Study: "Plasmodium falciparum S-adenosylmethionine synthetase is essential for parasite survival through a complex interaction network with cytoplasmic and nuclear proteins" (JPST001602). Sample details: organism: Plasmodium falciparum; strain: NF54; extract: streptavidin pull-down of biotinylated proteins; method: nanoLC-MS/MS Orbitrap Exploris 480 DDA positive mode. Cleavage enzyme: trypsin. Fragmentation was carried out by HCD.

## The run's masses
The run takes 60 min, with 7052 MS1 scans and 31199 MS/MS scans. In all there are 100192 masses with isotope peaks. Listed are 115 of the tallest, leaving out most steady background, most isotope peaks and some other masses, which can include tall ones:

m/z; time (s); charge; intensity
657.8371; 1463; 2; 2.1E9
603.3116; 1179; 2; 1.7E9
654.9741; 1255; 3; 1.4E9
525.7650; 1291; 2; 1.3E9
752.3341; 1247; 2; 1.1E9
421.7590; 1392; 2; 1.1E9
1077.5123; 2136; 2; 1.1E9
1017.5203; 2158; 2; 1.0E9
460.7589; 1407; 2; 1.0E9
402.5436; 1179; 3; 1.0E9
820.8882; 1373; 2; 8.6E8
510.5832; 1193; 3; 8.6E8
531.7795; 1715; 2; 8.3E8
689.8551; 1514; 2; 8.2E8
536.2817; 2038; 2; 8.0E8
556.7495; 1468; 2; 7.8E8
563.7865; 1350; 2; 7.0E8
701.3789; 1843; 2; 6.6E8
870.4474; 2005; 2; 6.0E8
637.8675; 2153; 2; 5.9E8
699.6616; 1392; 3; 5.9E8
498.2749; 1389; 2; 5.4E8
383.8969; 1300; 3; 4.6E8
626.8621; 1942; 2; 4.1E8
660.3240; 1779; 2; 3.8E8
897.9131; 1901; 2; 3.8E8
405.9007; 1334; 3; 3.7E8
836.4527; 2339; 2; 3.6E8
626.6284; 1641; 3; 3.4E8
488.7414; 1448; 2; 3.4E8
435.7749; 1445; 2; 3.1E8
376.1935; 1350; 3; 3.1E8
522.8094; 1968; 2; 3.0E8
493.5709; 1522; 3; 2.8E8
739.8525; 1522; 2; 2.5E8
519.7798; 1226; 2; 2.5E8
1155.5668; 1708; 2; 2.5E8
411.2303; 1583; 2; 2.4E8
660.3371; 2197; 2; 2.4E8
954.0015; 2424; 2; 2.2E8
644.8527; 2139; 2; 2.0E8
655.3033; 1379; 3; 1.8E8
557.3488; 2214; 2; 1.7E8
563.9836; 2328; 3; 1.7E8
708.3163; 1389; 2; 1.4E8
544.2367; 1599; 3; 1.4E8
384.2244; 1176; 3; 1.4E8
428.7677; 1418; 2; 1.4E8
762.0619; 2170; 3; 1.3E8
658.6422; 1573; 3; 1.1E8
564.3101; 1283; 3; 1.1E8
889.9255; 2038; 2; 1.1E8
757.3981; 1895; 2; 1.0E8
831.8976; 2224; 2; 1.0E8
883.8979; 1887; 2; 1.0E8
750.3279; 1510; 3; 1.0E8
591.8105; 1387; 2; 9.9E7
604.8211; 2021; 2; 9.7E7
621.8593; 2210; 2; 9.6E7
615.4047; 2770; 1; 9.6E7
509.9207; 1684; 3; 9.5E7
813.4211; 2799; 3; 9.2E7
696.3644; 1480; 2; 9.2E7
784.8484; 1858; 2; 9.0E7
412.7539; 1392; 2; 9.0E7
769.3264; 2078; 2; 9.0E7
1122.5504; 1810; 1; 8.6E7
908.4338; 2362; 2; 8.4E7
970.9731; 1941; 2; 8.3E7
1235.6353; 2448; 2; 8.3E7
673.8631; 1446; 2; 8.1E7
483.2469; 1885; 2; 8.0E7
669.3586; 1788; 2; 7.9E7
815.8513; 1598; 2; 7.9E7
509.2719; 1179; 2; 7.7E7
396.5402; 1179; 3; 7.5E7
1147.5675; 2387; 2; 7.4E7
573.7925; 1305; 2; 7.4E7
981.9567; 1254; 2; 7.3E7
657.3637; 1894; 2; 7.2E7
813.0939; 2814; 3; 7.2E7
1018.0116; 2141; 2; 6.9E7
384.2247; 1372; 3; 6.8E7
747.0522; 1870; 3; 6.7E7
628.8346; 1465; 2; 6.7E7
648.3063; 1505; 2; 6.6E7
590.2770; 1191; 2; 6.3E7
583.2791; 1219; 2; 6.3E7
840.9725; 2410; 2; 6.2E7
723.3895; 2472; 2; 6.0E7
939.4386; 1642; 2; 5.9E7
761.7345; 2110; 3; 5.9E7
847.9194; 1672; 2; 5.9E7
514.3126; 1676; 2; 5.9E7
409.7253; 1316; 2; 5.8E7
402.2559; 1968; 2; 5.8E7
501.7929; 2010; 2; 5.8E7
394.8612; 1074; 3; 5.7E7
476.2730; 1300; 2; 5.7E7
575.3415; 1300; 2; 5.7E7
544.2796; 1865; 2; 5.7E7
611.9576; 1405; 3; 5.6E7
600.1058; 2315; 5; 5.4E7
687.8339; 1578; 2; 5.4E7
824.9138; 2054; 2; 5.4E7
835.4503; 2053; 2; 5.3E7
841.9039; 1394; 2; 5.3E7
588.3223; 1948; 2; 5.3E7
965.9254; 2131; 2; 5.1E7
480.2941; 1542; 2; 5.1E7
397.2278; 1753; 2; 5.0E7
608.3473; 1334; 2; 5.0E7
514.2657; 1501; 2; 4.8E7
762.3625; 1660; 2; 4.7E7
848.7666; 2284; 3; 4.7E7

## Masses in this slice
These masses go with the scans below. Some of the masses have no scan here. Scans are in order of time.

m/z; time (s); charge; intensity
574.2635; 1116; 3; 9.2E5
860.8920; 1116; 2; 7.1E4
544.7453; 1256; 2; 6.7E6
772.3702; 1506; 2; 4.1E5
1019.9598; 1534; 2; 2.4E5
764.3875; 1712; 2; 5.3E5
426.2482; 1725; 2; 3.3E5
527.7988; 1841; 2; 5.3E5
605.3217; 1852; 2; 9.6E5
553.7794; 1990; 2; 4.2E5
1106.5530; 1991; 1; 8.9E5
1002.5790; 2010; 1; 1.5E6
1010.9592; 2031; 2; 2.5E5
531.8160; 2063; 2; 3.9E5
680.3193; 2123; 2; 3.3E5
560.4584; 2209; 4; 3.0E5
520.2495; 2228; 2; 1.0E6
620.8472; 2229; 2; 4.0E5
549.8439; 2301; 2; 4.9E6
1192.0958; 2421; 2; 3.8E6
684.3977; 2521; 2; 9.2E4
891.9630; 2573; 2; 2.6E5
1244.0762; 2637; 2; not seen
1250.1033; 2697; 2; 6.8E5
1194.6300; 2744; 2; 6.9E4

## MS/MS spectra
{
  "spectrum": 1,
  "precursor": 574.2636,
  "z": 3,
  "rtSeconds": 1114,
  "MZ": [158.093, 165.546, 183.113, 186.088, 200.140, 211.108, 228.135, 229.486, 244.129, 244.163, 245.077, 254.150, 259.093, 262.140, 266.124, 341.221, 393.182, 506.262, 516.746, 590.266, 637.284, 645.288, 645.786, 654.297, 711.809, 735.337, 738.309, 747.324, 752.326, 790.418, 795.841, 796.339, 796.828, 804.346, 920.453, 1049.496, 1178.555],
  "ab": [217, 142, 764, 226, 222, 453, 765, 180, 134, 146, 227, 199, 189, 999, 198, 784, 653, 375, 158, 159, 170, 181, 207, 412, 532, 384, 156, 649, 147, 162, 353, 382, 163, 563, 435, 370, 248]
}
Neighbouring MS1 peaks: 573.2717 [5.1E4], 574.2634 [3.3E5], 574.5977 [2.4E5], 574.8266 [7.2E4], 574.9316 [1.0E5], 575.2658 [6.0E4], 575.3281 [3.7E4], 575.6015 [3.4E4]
Best hit: LNADEEEGKNDIMDK
How sure: almost certain, 99%
What each peak is: 262.14 (y2) | 393.18 (y3) | 506.26 (y4) | 735.34 (y6) | 920.45 (y8) | 1049.50 (y9) | 1178.56 (y10) | 654.30 (y11 2+) | 711.81 (y12 2+) | 747.32 (y13 2+) | 804.35 (y14 2+) | 228.14 (b2) | 244.13 (y2-H2O) | 516.75 (y9-NH3 2+) | 645.29 (y11-H2O 2+) | 645.79 (y11-NH3 2+) | 738.31 (y13-H2O 2+) | 795.84 (y14-NH3 2+) | 211.11 (b2-NH3) | 200.14 (a2) | 158.09 (int. NA-CO) | 186.09 (int. NA) | 245.08 (int. DE) | 259.09 (int. EE) | 796.34 (y14-NH3 2+ iso1)

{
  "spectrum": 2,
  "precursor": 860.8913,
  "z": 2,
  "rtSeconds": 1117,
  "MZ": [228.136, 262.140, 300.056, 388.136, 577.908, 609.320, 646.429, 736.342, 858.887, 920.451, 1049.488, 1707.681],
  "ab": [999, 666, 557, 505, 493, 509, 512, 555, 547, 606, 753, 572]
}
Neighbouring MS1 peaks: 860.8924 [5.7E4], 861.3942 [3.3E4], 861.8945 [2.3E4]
Same neutral mass as scan 1, at another charge and at about the same time. The peaks in common include scan 1's b2, y2, y8 and y9.
Best hit: LNADEEEGKNDIMDK
How sure: highly likely, 90%
What each peak is: 262.14 (y2) | 920.45 (y8) | 1049.49 (y9) | 228.14 (b2) | 388.14 (int. EEE)

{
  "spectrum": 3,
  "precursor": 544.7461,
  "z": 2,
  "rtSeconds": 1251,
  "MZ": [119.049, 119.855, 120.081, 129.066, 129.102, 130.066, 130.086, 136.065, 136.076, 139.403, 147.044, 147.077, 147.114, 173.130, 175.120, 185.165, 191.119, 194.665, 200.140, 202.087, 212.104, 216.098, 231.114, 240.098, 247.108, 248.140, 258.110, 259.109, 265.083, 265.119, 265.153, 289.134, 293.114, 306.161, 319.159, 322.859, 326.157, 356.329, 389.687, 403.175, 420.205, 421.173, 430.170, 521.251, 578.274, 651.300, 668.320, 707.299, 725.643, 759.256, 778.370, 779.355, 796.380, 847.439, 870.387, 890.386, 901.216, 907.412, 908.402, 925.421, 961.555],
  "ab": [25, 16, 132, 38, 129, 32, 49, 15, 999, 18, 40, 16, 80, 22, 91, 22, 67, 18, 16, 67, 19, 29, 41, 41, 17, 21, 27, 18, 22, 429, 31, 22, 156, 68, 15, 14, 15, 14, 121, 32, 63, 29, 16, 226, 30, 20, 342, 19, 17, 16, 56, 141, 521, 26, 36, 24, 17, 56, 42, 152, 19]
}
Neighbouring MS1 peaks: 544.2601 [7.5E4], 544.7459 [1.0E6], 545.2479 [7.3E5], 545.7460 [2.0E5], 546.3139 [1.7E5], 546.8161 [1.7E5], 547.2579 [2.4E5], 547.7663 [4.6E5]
Best hit: YEQFTNMR
How sure: almost certain, 99%
What each peak is: 175.12 (y1) | 306.16 (y2) | 420.21 (y3) | 521.25 (y4) | 668.32 (y5) | 796.38 (y6) | 925.42 (y7) | 293.11 (b2) | 421.17 (b3) | 289.13 (y2-NH3) | 403.18 (y3-NH3) | 651.30 (y5-NH3) | 778.37 (y6-H2O) | 779.36 (y6-NH3) | 389.69 (y6-H2O 2+) | 907.41 (y7-H2O) | 908.40 (y7-NH3) | 265.12 (a2) | 216.10 (int. TN) | 240.10 (int. EQ-H2O) | 258.11 (int. EQ) | 120.08 (imm F) | 136.08 (imm Y)

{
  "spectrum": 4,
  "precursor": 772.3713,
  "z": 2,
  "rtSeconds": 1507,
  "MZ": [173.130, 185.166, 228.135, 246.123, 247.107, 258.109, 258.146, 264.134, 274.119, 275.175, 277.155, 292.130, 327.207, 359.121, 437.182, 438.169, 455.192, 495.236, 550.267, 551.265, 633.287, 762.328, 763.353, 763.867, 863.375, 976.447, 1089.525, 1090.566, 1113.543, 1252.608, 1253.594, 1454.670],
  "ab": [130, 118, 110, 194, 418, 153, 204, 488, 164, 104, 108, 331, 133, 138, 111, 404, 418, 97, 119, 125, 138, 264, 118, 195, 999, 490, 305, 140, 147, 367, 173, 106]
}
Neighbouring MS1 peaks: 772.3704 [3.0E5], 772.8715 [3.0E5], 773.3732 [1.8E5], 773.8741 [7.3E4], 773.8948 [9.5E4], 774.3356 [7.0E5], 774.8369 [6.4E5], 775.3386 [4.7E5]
Best hit: QYYLITENDEQK
How sure: almost certain, 99%
What each peak is: 275.18 (y2) | 633.29 (y5) | 762.33 (y6) | 863.38 (y7) | 976.45 (y8) | 1252.61 (y10) | 292.13 (b2) | 455.19 (b3) | 258.15 (y2-NH3) | 274.12 (b2-H2O) | 437.18 (b3-H2O) | 438.17 (b3-NH3) | 550.27 (b4-H2O) | 264.13 (a2) | 763.35 (precursor-H2O 2+) | 258.11 (int. EQ) | 277.16 (int. YL) | 359.12 (int. END)

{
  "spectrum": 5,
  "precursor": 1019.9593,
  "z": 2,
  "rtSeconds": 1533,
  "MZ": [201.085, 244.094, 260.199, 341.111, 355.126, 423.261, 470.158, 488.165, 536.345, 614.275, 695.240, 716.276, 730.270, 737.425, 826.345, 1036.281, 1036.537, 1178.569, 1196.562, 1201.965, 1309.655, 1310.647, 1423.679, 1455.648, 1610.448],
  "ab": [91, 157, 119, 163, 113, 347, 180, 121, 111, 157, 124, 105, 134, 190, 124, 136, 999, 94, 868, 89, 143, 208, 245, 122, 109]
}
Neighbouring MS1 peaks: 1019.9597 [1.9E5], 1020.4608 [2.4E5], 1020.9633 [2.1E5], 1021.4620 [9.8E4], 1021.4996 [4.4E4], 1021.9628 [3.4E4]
Best hit: EDNEQNIC[Carbamidomethyl]PSDSNIYLK
How sure: almost certain, 99%
What each peak is: 260.20 (y2) | 423.26 (y3) | 536.35 (y4) | 737.43 (y6) | 1036.54 (y9) | 1196.56 (y10) | 1309.66 (y11) | 1423.68 (y12) | 488.17 (b4) | 730.27 (b6) | 1178.57 (y10-H2O) | 341.11 (b3-H2O) | 470.16 (b4-H2O) | 244.09 (int. NE)

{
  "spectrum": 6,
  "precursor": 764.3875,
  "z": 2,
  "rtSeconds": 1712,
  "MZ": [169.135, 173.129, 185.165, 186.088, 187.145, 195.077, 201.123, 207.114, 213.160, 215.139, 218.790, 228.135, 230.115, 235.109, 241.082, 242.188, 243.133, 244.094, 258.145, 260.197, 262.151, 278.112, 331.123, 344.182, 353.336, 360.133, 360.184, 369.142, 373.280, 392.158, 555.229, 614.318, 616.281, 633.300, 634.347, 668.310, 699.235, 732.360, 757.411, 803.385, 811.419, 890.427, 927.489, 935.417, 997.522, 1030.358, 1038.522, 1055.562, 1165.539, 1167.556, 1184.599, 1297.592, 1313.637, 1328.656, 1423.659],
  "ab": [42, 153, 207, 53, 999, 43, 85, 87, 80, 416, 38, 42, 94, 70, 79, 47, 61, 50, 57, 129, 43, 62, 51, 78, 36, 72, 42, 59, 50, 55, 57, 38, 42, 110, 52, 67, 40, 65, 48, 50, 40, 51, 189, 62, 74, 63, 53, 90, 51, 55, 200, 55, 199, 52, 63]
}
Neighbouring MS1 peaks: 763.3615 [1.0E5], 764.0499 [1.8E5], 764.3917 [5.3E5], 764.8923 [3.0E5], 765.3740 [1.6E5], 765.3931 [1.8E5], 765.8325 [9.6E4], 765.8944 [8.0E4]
Best hit: TLEEQYNNYILK
How sure: almost certain, 99%
What each peak is: 260.20 (y2) | 373.28 (y3) | 927.49 (y7) | 1055.56 (y8) | 1184.60 (y9) | 1313.64 (y10) | 215.14 (b2) | 344.18 (b3) | 242.19 (y2-H2O) | 1038.52 (y8-NH3) | 1167.56 (y9-NH3) | 187.15 (a2) | 243.13 (int. LE) | 278.11 (int. YN) | 392.16 (int. YNN)

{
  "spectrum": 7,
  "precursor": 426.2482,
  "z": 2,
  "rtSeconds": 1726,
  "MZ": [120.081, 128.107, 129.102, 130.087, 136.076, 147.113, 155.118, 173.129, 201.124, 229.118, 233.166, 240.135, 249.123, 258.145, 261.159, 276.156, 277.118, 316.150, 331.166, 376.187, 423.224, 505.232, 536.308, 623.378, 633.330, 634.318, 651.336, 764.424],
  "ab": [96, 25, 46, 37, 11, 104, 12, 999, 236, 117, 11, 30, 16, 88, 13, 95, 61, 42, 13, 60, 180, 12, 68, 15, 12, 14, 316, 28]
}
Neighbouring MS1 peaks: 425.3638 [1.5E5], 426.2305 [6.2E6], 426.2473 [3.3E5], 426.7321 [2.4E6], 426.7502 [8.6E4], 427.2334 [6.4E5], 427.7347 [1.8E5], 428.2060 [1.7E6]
Best hit: unidentified
Some peaks fit a peptide that may have been co-isolated: SLDIFEK (2+, m/z 426.23): 147.11 (y1) | 201.12 (b2) | 276.16 (y2) | 316.15 (b3) | 423.22 (y3) | 536.31 (y4) | 651.34 (y5) | 764.42 (y6)

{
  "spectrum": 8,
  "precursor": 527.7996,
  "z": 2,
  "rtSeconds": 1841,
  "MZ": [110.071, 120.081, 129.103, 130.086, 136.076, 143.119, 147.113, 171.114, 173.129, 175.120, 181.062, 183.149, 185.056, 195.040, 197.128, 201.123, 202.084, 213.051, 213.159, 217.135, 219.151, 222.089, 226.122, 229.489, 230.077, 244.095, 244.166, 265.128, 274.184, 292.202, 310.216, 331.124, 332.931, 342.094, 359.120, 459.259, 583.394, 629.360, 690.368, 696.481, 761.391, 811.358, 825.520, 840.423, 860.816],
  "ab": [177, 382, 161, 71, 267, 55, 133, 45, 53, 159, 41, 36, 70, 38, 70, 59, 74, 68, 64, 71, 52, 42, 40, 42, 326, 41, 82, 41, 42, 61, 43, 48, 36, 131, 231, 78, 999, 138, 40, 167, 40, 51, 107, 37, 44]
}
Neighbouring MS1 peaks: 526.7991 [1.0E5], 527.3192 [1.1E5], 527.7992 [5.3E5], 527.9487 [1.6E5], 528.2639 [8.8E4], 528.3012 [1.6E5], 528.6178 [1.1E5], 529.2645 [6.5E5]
Best hit: DNELPVLVR
How sure: almost certain, 99%
What each peak is: 175.12 (y1) | 274.18 (y2) | 583.39 (y5) | 292.20 (y5 2+) | 696.48 (y6) | 825.52 (y7) | 230.08 (b2) | 359.12 (b3) | 213.05 (b2-NH3) | 342.09 (b3-NH3) | 202.08 (a2) | 331.12 (a3) | 197.13 (int. PV) | 213.16 (int. VL) | 244.10 (int. NE)

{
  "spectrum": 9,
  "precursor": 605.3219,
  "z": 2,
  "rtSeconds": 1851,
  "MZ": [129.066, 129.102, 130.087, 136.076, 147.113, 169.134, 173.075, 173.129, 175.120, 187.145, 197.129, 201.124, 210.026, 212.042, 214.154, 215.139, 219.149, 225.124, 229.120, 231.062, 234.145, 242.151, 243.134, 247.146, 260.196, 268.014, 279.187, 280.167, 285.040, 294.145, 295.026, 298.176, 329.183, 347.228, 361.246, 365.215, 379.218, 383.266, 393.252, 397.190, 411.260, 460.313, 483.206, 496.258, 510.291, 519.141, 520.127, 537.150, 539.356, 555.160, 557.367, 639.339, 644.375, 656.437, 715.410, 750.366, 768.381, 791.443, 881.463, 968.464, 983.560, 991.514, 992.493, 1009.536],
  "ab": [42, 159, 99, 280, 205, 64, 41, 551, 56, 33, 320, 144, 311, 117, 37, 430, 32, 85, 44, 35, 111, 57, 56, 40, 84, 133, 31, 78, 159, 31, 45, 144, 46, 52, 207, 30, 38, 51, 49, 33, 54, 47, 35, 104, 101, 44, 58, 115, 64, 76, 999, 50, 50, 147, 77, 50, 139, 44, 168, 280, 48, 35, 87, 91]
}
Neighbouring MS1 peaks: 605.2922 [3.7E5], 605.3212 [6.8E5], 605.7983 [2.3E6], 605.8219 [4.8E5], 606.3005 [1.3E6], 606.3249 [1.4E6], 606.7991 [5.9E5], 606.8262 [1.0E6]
Best hit: SLQLEEYLSK
How sure: almost certain, 99%
What each peak is: 147.11 (y1) | 234.15 (y2) | 347.23 (y3) | 510.29 (y4) | 639.34 (y5) | 768.38 (y6) | 881.46 (y7) | 1009.54 (y8) | 201.12 (b2) | 329.18 (b3) | 129.10 (y1-H2O) | 130.09 (y1-NH3) | 750.37 (y6-H2O) | 991.51 (y8-H2O) | 992.49 (y8-NH3) | 496.26 (y8-H2O 2+) | 173.13 (a2) | 136.08 (imm Y)

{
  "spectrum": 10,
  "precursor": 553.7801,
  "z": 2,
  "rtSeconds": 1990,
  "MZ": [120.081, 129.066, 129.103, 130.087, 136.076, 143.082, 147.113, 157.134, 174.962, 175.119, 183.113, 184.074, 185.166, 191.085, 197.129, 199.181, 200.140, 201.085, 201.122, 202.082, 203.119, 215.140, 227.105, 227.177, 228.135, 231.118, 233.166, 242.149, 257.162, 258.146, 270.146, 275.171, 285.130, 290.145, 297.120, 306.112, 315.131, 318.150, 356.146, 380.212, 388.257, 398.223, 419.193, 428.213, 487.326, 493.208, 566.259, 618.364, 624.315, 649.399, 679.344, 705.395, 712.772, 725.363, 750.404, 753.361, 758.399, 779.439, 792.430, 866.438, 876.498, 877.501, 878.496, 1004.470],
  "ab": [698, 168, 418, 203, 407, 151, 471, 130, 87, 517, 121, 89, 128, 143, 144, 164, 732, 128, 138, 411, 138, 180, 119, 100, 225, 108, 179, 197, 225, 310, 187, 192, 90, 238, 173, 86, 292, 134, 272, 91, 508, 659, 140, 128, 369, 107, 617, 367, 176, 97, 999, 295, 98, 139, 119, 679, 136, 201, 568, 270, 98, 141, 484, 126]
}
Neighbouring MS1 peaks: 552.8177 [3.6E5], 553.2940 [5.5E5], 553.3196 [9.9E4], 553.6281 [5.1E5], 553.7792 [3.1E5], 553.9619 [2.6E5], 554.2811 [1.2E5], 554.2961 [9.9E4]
Best hit: [Acetyl]-ASNILFEDR
How sure: almost certain, 99%
What each peak is: 175.12 (y1) | 290.15 (y2) | 419.19 (y3) | 566.26 (y4) | 679.34 (y5) | 792.43 (y6) | 201.09 (b2) | 315.13 (b3) | 428.21 (b4) | 297.12 (b3-H2O) | 120.08 (imm F)
Probably co-isolated: LFHPEEISSMVLQK (3+, m/z 553.29): 147.11 (y1) | 275.17 (y2) | 388.26 (y3) | 398.22 (b3) | 487.33 (y4) | 618.36 (y5) | 624.32 (b5) | 705.40 (y6) | 753.36 (b6) | 866.44 (b7)

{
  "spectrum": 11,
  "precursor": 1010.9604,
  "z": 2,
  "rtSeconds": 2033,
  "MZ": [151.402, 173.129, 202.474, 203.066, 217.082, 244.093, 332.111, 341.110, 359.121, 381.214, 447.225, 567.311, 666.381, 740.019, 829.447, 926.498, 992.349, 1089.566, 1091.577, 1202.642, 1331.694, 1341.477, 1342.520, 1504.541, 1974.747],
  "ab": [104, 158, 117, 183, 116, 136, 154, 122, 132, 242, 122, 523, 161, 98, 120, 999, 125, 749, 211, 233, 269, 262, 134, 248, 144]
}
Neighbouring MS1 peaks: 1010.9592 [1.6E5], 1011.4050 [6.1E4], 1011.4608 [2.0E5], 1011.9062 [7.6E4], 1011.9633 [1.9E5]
Best hit: SDENDEEIYPYVSVSFK
How sure: almost certain, 99%
What each peak is: 381.21 (y3) | 567.31 (y5) | 666.38 (y6) | 829.45 (y7) | 926.50 (y8) | 1089.57 (y9) | 1202.64 (y10) | 1331.69 (y11) | 203.07 (b2) | 332.11 (b3) | 244.09 (int. EN) | 341.11 (int. DEN-H2O) | 359.12 (int. DEN) | 447.23 (int. PYVS)

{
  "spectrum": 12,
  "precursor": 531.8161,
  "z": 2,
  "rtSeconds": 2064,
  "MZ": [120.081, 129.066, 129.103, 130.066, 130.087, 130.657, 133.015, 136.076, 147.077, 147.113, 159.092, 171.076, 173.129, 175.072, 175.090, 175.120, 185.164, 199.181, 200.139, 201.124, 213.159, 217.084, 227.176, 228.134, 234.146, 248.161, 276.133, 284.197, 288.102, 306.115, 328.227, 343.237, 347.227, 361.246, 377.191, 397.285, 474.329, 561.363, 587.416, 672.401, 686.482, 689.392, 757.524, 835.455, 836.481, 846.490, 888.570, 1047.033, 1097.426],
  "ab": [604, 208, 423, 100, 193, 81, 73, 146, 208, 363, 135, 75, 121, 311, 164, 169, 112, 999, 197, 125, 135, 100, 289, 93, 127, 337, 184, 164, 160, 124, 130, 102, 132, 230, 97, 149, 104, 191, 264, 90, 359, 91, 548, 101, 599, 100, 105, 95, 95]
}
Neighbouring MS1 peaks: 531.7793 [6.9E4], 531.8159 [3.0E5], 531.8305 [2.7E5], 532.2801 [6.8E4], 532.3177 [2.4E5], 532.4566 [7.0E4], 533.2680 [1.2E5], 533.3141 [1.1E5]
Best hit: SSMAVLLLTK
How sure: almost certain, 99%
What each peak is: 147.11 (y1) | 248.16 (y2) | 361.25 (y3) | 474.33 (y4) | 587.42 (y5) | 686.48 (y6) | 757.52 (y7) | 888.57 (y8) | 175.07 (b2) | 306.12 (b3) | 129.10 (y1-H2O) | 130.09 (y1-NH3) | 343.24 (y3-H2O) | 288.10 (b3-H2O) | 147.08 (a2) | 284.20 (int. AVL) | 328.23 (int. LLT) | 397.29 (int. AVLL)

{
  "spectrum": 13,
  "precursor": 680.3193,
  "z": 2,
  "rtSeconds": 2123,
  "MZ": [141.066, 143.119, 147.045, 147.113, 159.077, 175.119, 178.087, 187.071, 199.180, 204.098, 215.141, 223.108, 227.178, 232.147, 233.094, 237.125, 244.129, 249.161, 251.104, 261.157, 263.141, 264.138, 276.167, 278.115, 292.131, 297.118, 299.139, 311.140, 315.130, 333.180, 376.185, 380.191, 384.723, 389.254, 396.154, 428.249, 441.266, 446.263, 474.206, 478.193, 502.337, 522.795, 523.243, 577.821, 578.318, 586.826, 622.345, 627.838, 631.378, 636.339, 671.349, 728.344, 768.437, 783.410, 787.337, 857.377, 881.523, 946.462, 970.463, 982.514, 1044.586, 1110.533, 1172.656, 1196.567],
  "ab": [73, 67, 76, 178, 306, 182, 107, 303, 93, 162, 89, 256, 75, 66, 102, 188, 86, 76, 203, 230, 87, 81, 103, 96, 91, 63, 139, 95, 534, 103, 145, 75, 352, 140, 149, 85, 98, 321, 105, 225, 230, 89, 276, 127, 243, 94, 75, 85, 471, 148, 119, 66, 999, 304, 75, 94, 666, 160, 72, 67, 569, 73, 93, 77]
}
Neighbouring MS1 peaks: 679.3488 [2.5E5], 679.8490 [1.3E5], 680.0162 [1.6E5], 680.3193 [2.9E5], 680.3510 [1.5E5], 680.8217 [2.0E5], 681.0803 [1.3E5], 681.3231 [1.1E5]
Best hit: YSYYFIFDNK
How sure: almost certain, 99%
What each peak is: 147.11 (y1) | 261.16 (y2) | 376.19 (y3) | 636.34 (y5) | 783.41 (y6) | 946.46 (y7) | 1196.57 (y9) | 251.10 (b2) | 244.13 (y2-NH3) | 233.09 (b2-H2O) | 396.15 (b3-H2O) | 223.11 (a2) | 474.21 (int. YYF)

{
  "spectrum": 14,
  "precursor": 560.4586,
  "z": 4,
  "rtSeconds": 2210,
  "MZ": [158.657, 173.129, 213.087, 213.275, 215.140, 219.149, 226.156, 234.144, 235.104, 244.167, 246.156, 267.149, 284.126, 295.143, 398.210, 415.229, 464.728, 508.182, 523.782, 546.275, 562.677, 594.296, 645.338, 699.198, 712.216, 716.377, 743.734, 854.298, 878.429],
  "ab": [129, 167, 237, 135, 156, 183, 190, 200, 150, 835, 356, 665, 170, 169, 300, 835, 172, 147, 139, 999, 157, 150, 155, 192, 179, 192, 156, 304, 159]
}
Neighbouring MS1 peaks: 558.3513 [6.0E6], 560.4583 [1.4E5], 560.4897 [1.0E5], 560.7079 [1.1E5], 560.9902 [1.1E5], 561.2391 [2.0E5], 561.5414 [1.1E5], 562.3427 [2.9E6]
Best hit: not identified

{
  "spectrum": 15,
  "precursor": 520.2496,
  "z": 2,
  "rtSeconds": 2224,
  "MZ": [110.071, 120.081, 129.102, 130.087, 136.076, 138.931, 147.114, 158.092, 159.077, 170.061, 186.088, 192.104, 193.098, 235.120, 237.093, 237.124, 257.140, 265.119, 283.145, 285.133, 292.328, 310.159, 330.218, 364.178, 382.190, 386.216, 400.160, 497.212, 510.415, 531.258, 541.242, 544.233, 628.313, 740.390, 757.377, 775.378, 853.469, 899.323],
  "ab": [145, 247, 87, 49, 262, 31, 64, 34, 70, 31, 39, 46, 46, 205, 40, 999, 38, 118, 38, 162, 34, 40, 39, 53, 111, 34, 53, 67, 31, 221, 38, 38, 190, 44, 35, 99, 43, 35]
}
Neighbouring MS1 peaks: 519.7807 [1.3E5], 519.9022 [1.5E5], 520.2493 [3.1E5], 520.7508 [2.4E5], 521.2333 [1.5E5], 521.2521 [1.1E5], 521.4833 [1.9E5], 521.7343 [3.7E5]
Best hit: unassigned

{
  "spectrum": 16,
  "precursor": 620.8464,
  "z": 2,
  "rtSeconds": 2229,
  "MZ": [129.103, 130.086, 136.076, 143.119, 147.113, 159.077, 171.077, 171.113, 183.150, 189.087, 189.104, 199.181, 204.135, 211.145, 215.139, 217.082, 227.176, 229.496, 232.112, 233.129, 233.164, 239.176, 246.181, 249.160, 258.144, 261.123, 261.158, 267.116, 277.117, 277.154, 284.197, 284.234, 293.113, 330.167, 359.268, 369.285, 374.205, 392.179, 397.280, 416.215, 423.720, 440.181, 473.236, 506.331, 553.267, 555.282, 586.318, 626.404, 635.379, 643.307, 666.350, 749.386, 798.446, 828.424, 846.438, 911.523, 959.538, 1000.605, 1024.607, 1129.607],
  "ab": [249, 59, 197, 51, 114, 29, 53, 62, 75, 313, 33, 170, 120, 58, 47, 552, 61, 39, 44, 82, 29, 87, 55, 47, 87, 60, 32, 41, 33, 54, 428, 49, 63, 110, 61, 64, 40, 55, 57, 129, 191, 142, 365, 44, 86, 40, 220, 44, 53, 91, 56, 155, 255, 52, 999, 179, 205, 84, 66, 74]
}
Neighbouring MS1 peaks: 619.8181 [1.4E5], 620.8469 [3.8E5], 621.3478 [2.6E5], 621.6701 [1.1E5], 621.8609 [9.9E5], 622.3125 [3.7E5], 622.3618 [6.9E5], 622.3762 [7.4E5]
Best hit: SEIIYEFIVK
How sure: almost certain, 99%
What each peak is: 147.11 (y1) | 246.18 (y2) | 359.27 (y3) | 506.33 (y4) | 635.38 (y5) | 798.45 (y6) | 911.52 (y7) | 1024.61 (y8) | 217.08 (b2) | 330.17 (b3) | 129.10 (y1-H2O) | 130.09 (y1-NH3) | 189.09 (a2) | 440.18 (int. YEF) | 553.27 (int. IYEF) | 136.08 (imm Y)

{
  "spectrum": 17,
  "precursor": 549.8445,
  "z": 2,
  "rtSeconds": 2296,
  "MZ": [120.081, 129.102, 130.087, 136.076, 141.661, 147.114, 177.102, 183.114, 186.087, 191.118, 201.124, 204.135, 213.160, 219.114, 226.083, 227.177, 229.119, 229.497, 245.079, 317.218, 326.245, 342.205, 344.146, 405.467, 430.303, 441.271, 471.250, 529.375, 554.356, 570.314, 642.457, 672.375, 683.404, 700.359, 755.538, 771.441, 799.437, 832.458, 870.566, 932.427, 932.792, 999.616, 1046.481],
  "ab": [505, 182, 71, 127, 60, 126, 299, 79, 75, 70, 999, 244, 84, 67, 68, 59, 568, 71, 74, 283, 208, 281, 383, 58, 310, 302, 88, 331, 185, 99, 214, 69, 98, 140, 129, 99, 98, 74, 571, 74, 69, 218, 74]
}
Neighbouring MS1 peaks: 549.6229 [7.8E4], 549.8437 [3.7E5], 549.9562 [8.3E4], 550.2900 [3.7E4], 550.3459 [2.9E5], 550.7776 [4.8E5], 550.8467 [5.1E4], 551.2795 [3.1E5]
Best hit: VEDLIVLLGK
How sure: almost certain, 99%
What each peak is: 147.11 (y1) | 204.14 (y2) | 317.22 (y3) | 430.30 (y4) | 529.38 (y5) | 642.46 (y6) | 755.54 (y7) | 870.57 (y8) | 999.62 (y9) | 229.12 (b2) | 344.15 (b3) | 570.31 (b5) | 129.10 (y1-H2O) | 130.09 (y1-NH3) | 201.12 (a2) | 213.16 (int. IV) | 227.18 (int. LI) | 245.08 (int. ED) | 326.25 (int. LIV) | 342.21 (int. DLI) | 441.27 (int. DLIV) | 471.25 (int. EDLI)

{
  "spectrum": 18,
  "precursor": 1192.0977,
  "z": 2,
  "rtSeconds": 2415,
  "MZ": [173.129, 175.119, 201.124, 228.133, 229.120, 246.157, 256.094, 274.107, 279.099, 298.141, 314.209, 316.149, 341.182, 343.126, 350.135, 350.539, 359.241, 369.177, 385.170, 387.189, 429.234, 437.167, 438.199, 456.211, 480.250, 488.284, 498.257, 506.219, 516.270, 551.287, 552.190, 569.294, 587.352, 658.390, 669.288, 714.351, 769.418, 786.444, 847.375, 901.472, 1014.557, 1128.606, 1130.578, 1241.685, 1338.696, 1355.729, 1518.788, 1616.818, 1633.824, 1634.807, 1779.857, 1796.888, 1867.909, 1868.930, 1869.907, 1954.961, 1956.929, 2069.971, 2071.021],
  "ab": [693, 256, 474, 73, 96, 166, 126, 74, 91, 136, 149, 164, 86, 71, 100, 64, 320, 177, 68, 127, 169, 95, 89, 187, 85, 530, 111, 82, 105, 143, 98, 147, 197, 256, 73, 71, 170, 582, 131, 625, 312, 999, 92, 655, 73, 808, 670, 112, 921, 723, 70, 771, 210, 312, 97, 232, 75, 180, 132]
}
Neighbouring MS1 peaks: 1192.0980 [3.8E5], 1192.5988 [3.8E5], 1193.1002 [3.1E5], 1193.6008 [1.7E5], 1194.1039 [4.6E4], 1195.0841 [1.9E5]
Best hit: unassigned

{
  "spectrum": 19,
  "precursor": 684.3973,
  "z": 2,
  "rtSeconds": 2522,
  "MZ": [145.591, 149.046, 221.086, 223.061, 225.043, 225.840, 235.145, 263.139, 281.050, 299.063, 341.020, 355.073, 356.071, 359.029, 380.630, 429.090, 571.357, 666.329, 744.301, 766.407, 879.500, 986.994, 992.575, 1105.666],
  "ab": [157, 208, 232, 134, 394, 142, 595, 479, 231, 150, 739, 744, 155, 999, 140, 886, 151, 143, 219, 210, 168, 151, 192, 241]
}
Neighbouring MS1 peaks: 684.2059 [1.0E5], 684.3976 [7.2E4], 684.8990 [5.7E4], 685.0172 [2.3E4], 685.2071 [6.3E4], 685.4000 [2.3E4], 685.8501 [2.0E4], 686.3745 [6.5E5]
Best hit: YVLLLLEYDVK
How sure: highly likely, 90%
What each peak is: 766.41 (y6) | 992.58 (y8) | 1105.67 (y9) | 263.14 (b2) | 235.15 (a2)

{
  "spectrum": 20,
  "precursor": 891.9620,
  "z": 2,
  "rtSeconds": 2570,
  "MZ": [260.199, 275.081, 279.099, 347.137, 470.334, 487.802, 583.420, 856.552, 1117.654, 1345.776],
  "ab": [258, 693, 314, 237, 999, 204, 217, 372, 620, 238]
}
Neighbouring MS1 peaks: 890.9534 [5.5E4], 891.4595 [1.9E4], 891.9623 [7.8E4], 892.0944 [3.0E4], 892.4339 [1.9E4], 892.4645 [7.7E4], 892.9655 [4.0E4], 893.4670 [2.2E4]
Best hit: NC[Carbamidomethyl]YDLNFSSVLPIIK
How sure: almost certain, 99%
What each peak is: 260.20 (y2) | 470.33 (y4) | 583.42 (y5) | 856.55 (y8) | 1117.65 (y10) | 1345.78 (y12) | 275.08 (b2) | 279.10 (int. YD)

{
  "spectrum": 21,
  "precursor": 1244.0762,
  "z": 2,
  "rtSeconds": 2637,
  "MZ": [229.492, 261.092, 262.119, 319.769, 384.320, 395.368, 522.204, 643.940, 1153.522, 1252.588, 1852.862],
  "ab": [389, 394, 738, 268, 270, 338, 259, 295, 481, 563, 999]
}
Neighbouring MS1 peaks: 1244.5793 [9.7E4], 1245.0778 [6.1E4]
Best hit: FNMELPLENFVDDNGEAELYK
How sure: highly likely, 90%
What each peak is: 1153.52 (y10) | 1252.59 (y11) | 1852.86 (y16) | 262.12 (b2) | 522.20 (b4) | 261.09 (int. ME)

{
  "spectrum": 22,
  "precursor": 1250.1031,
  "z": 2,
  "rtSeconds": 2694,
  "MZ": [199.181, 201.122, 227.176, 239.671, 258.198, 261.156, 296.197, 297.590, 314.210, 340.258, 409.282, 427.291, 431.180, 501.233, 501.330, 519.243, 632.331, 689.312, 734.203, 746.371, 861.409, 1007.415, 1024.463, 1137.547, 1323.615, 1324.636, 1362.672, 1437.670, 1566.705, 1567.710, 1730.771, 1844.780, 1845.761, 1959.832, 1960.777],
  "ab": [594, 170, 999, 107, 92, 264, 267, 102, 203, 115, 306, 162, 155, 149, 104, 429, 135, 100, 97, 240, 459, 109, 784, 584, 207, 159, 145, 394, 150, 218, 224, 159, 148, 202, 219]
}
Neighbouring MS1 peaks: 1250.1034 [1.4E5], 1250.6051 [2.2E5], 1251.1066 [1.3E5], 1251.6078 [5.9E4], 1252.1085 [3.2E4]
Best hit: ILLSLDDYENWLYDNIEENK
How sure: almost certain, 99%
What each peak is: 261.16 (y2) | 519.24 (y4) | 632.33 (y5) | 746.37 (y6) | 861.41 (y7) | 1024.46 (y8) | 1137.55 (y9) | 1323.62 (y10) | 1437.67 (y11) | 1566.71 (y12) | 1844.78 (y14) | 1959.83 (y15) | 227.18 (b2) | 340.26 (b3) | 427.29 (b4) | 1362.67 (b11) | 501.23 (y4-H2O) | 1007.42 (y8-NH3) | 409.28 (b4-H2O) | 199.18 (a2) | 201.12 (int. LS) | 296.20 (int. LLS-H2O) | 314.21 (int. LLS) | 431.18 (int. SLDD) | 1567.71 (y12 iso1)

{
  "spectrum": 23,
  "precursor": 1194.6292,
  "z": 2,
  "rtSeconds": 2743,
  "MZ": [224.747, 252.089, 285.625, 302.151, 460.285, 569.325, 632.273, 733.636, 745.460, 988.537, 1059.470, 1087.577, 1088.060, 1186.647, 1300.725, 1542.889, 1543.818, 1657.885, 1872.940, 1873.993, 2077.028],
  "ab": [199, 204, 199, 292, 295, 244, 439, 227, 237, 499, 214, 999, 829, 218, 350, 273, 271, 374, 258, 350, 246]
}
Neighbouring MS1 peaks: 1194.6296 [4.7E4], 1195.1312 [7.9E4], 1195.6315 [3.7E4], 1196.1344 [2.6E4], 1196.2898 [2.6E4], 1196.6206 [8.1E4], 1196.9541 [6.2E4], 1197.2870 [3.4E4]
Best hit: LTPGFSGADLENVVNEATILATR
How sure: highly likely, 90%
What each peak is: 460.29 (y4) | 745.46 (y7) | 988.54 (y9) | 1300.73 (y12) | 1657.89 (y15) | 1872.94 (y18) | 2077.03 (y20) | 1087.58 (y21 2+) | 302.15 (int. PGF)

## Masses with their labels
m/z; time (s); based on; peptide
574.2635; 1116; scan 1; LNADEEEGKNDIMDK
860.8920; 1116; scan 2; LNADEEEGKNDIMDK
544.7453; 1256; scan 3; YEQFTNMR
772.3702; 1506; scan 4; QYYLITENDEQK
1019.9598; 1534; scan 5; EDNEQNIC[Carbamidomethyl]PSDSNIYLK
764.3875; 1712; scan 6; TLEEQYNNYILK
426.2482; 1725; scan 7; no label
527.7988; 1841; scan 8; DNELPVLVR
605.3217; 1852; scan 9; SLQLEEYLSK
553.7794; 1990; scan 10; [Acetyl]-ASNILFEDR
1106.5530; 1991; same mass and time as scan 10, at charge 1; [Acetyl]-ASNILFEDR
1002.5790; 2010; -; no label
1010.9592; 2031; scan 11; SDENDEEIYPYVSVSFK
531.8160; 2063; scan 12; SSMAVLLLTK
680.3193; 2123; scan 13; YSYYFIFDNK
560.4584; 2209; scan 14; no label
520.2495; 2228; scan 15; no label
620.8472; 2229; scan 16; SEIIYEFIVK
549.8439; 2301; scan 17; VEDLIVLLGK
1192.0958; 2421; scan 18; no label
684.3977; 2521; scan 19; YVLLLLEYDVK
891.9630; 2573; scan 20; NC[Carbamidomethyl]YDLNFSSVLPIIK
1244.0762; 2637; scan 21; FNMELPLENFVDDNGEAELYK
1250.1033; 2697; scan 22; ILLSLDDYENWLYDNIEENK
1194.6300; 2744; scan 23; LTPGFSGADLENVVNEATILATR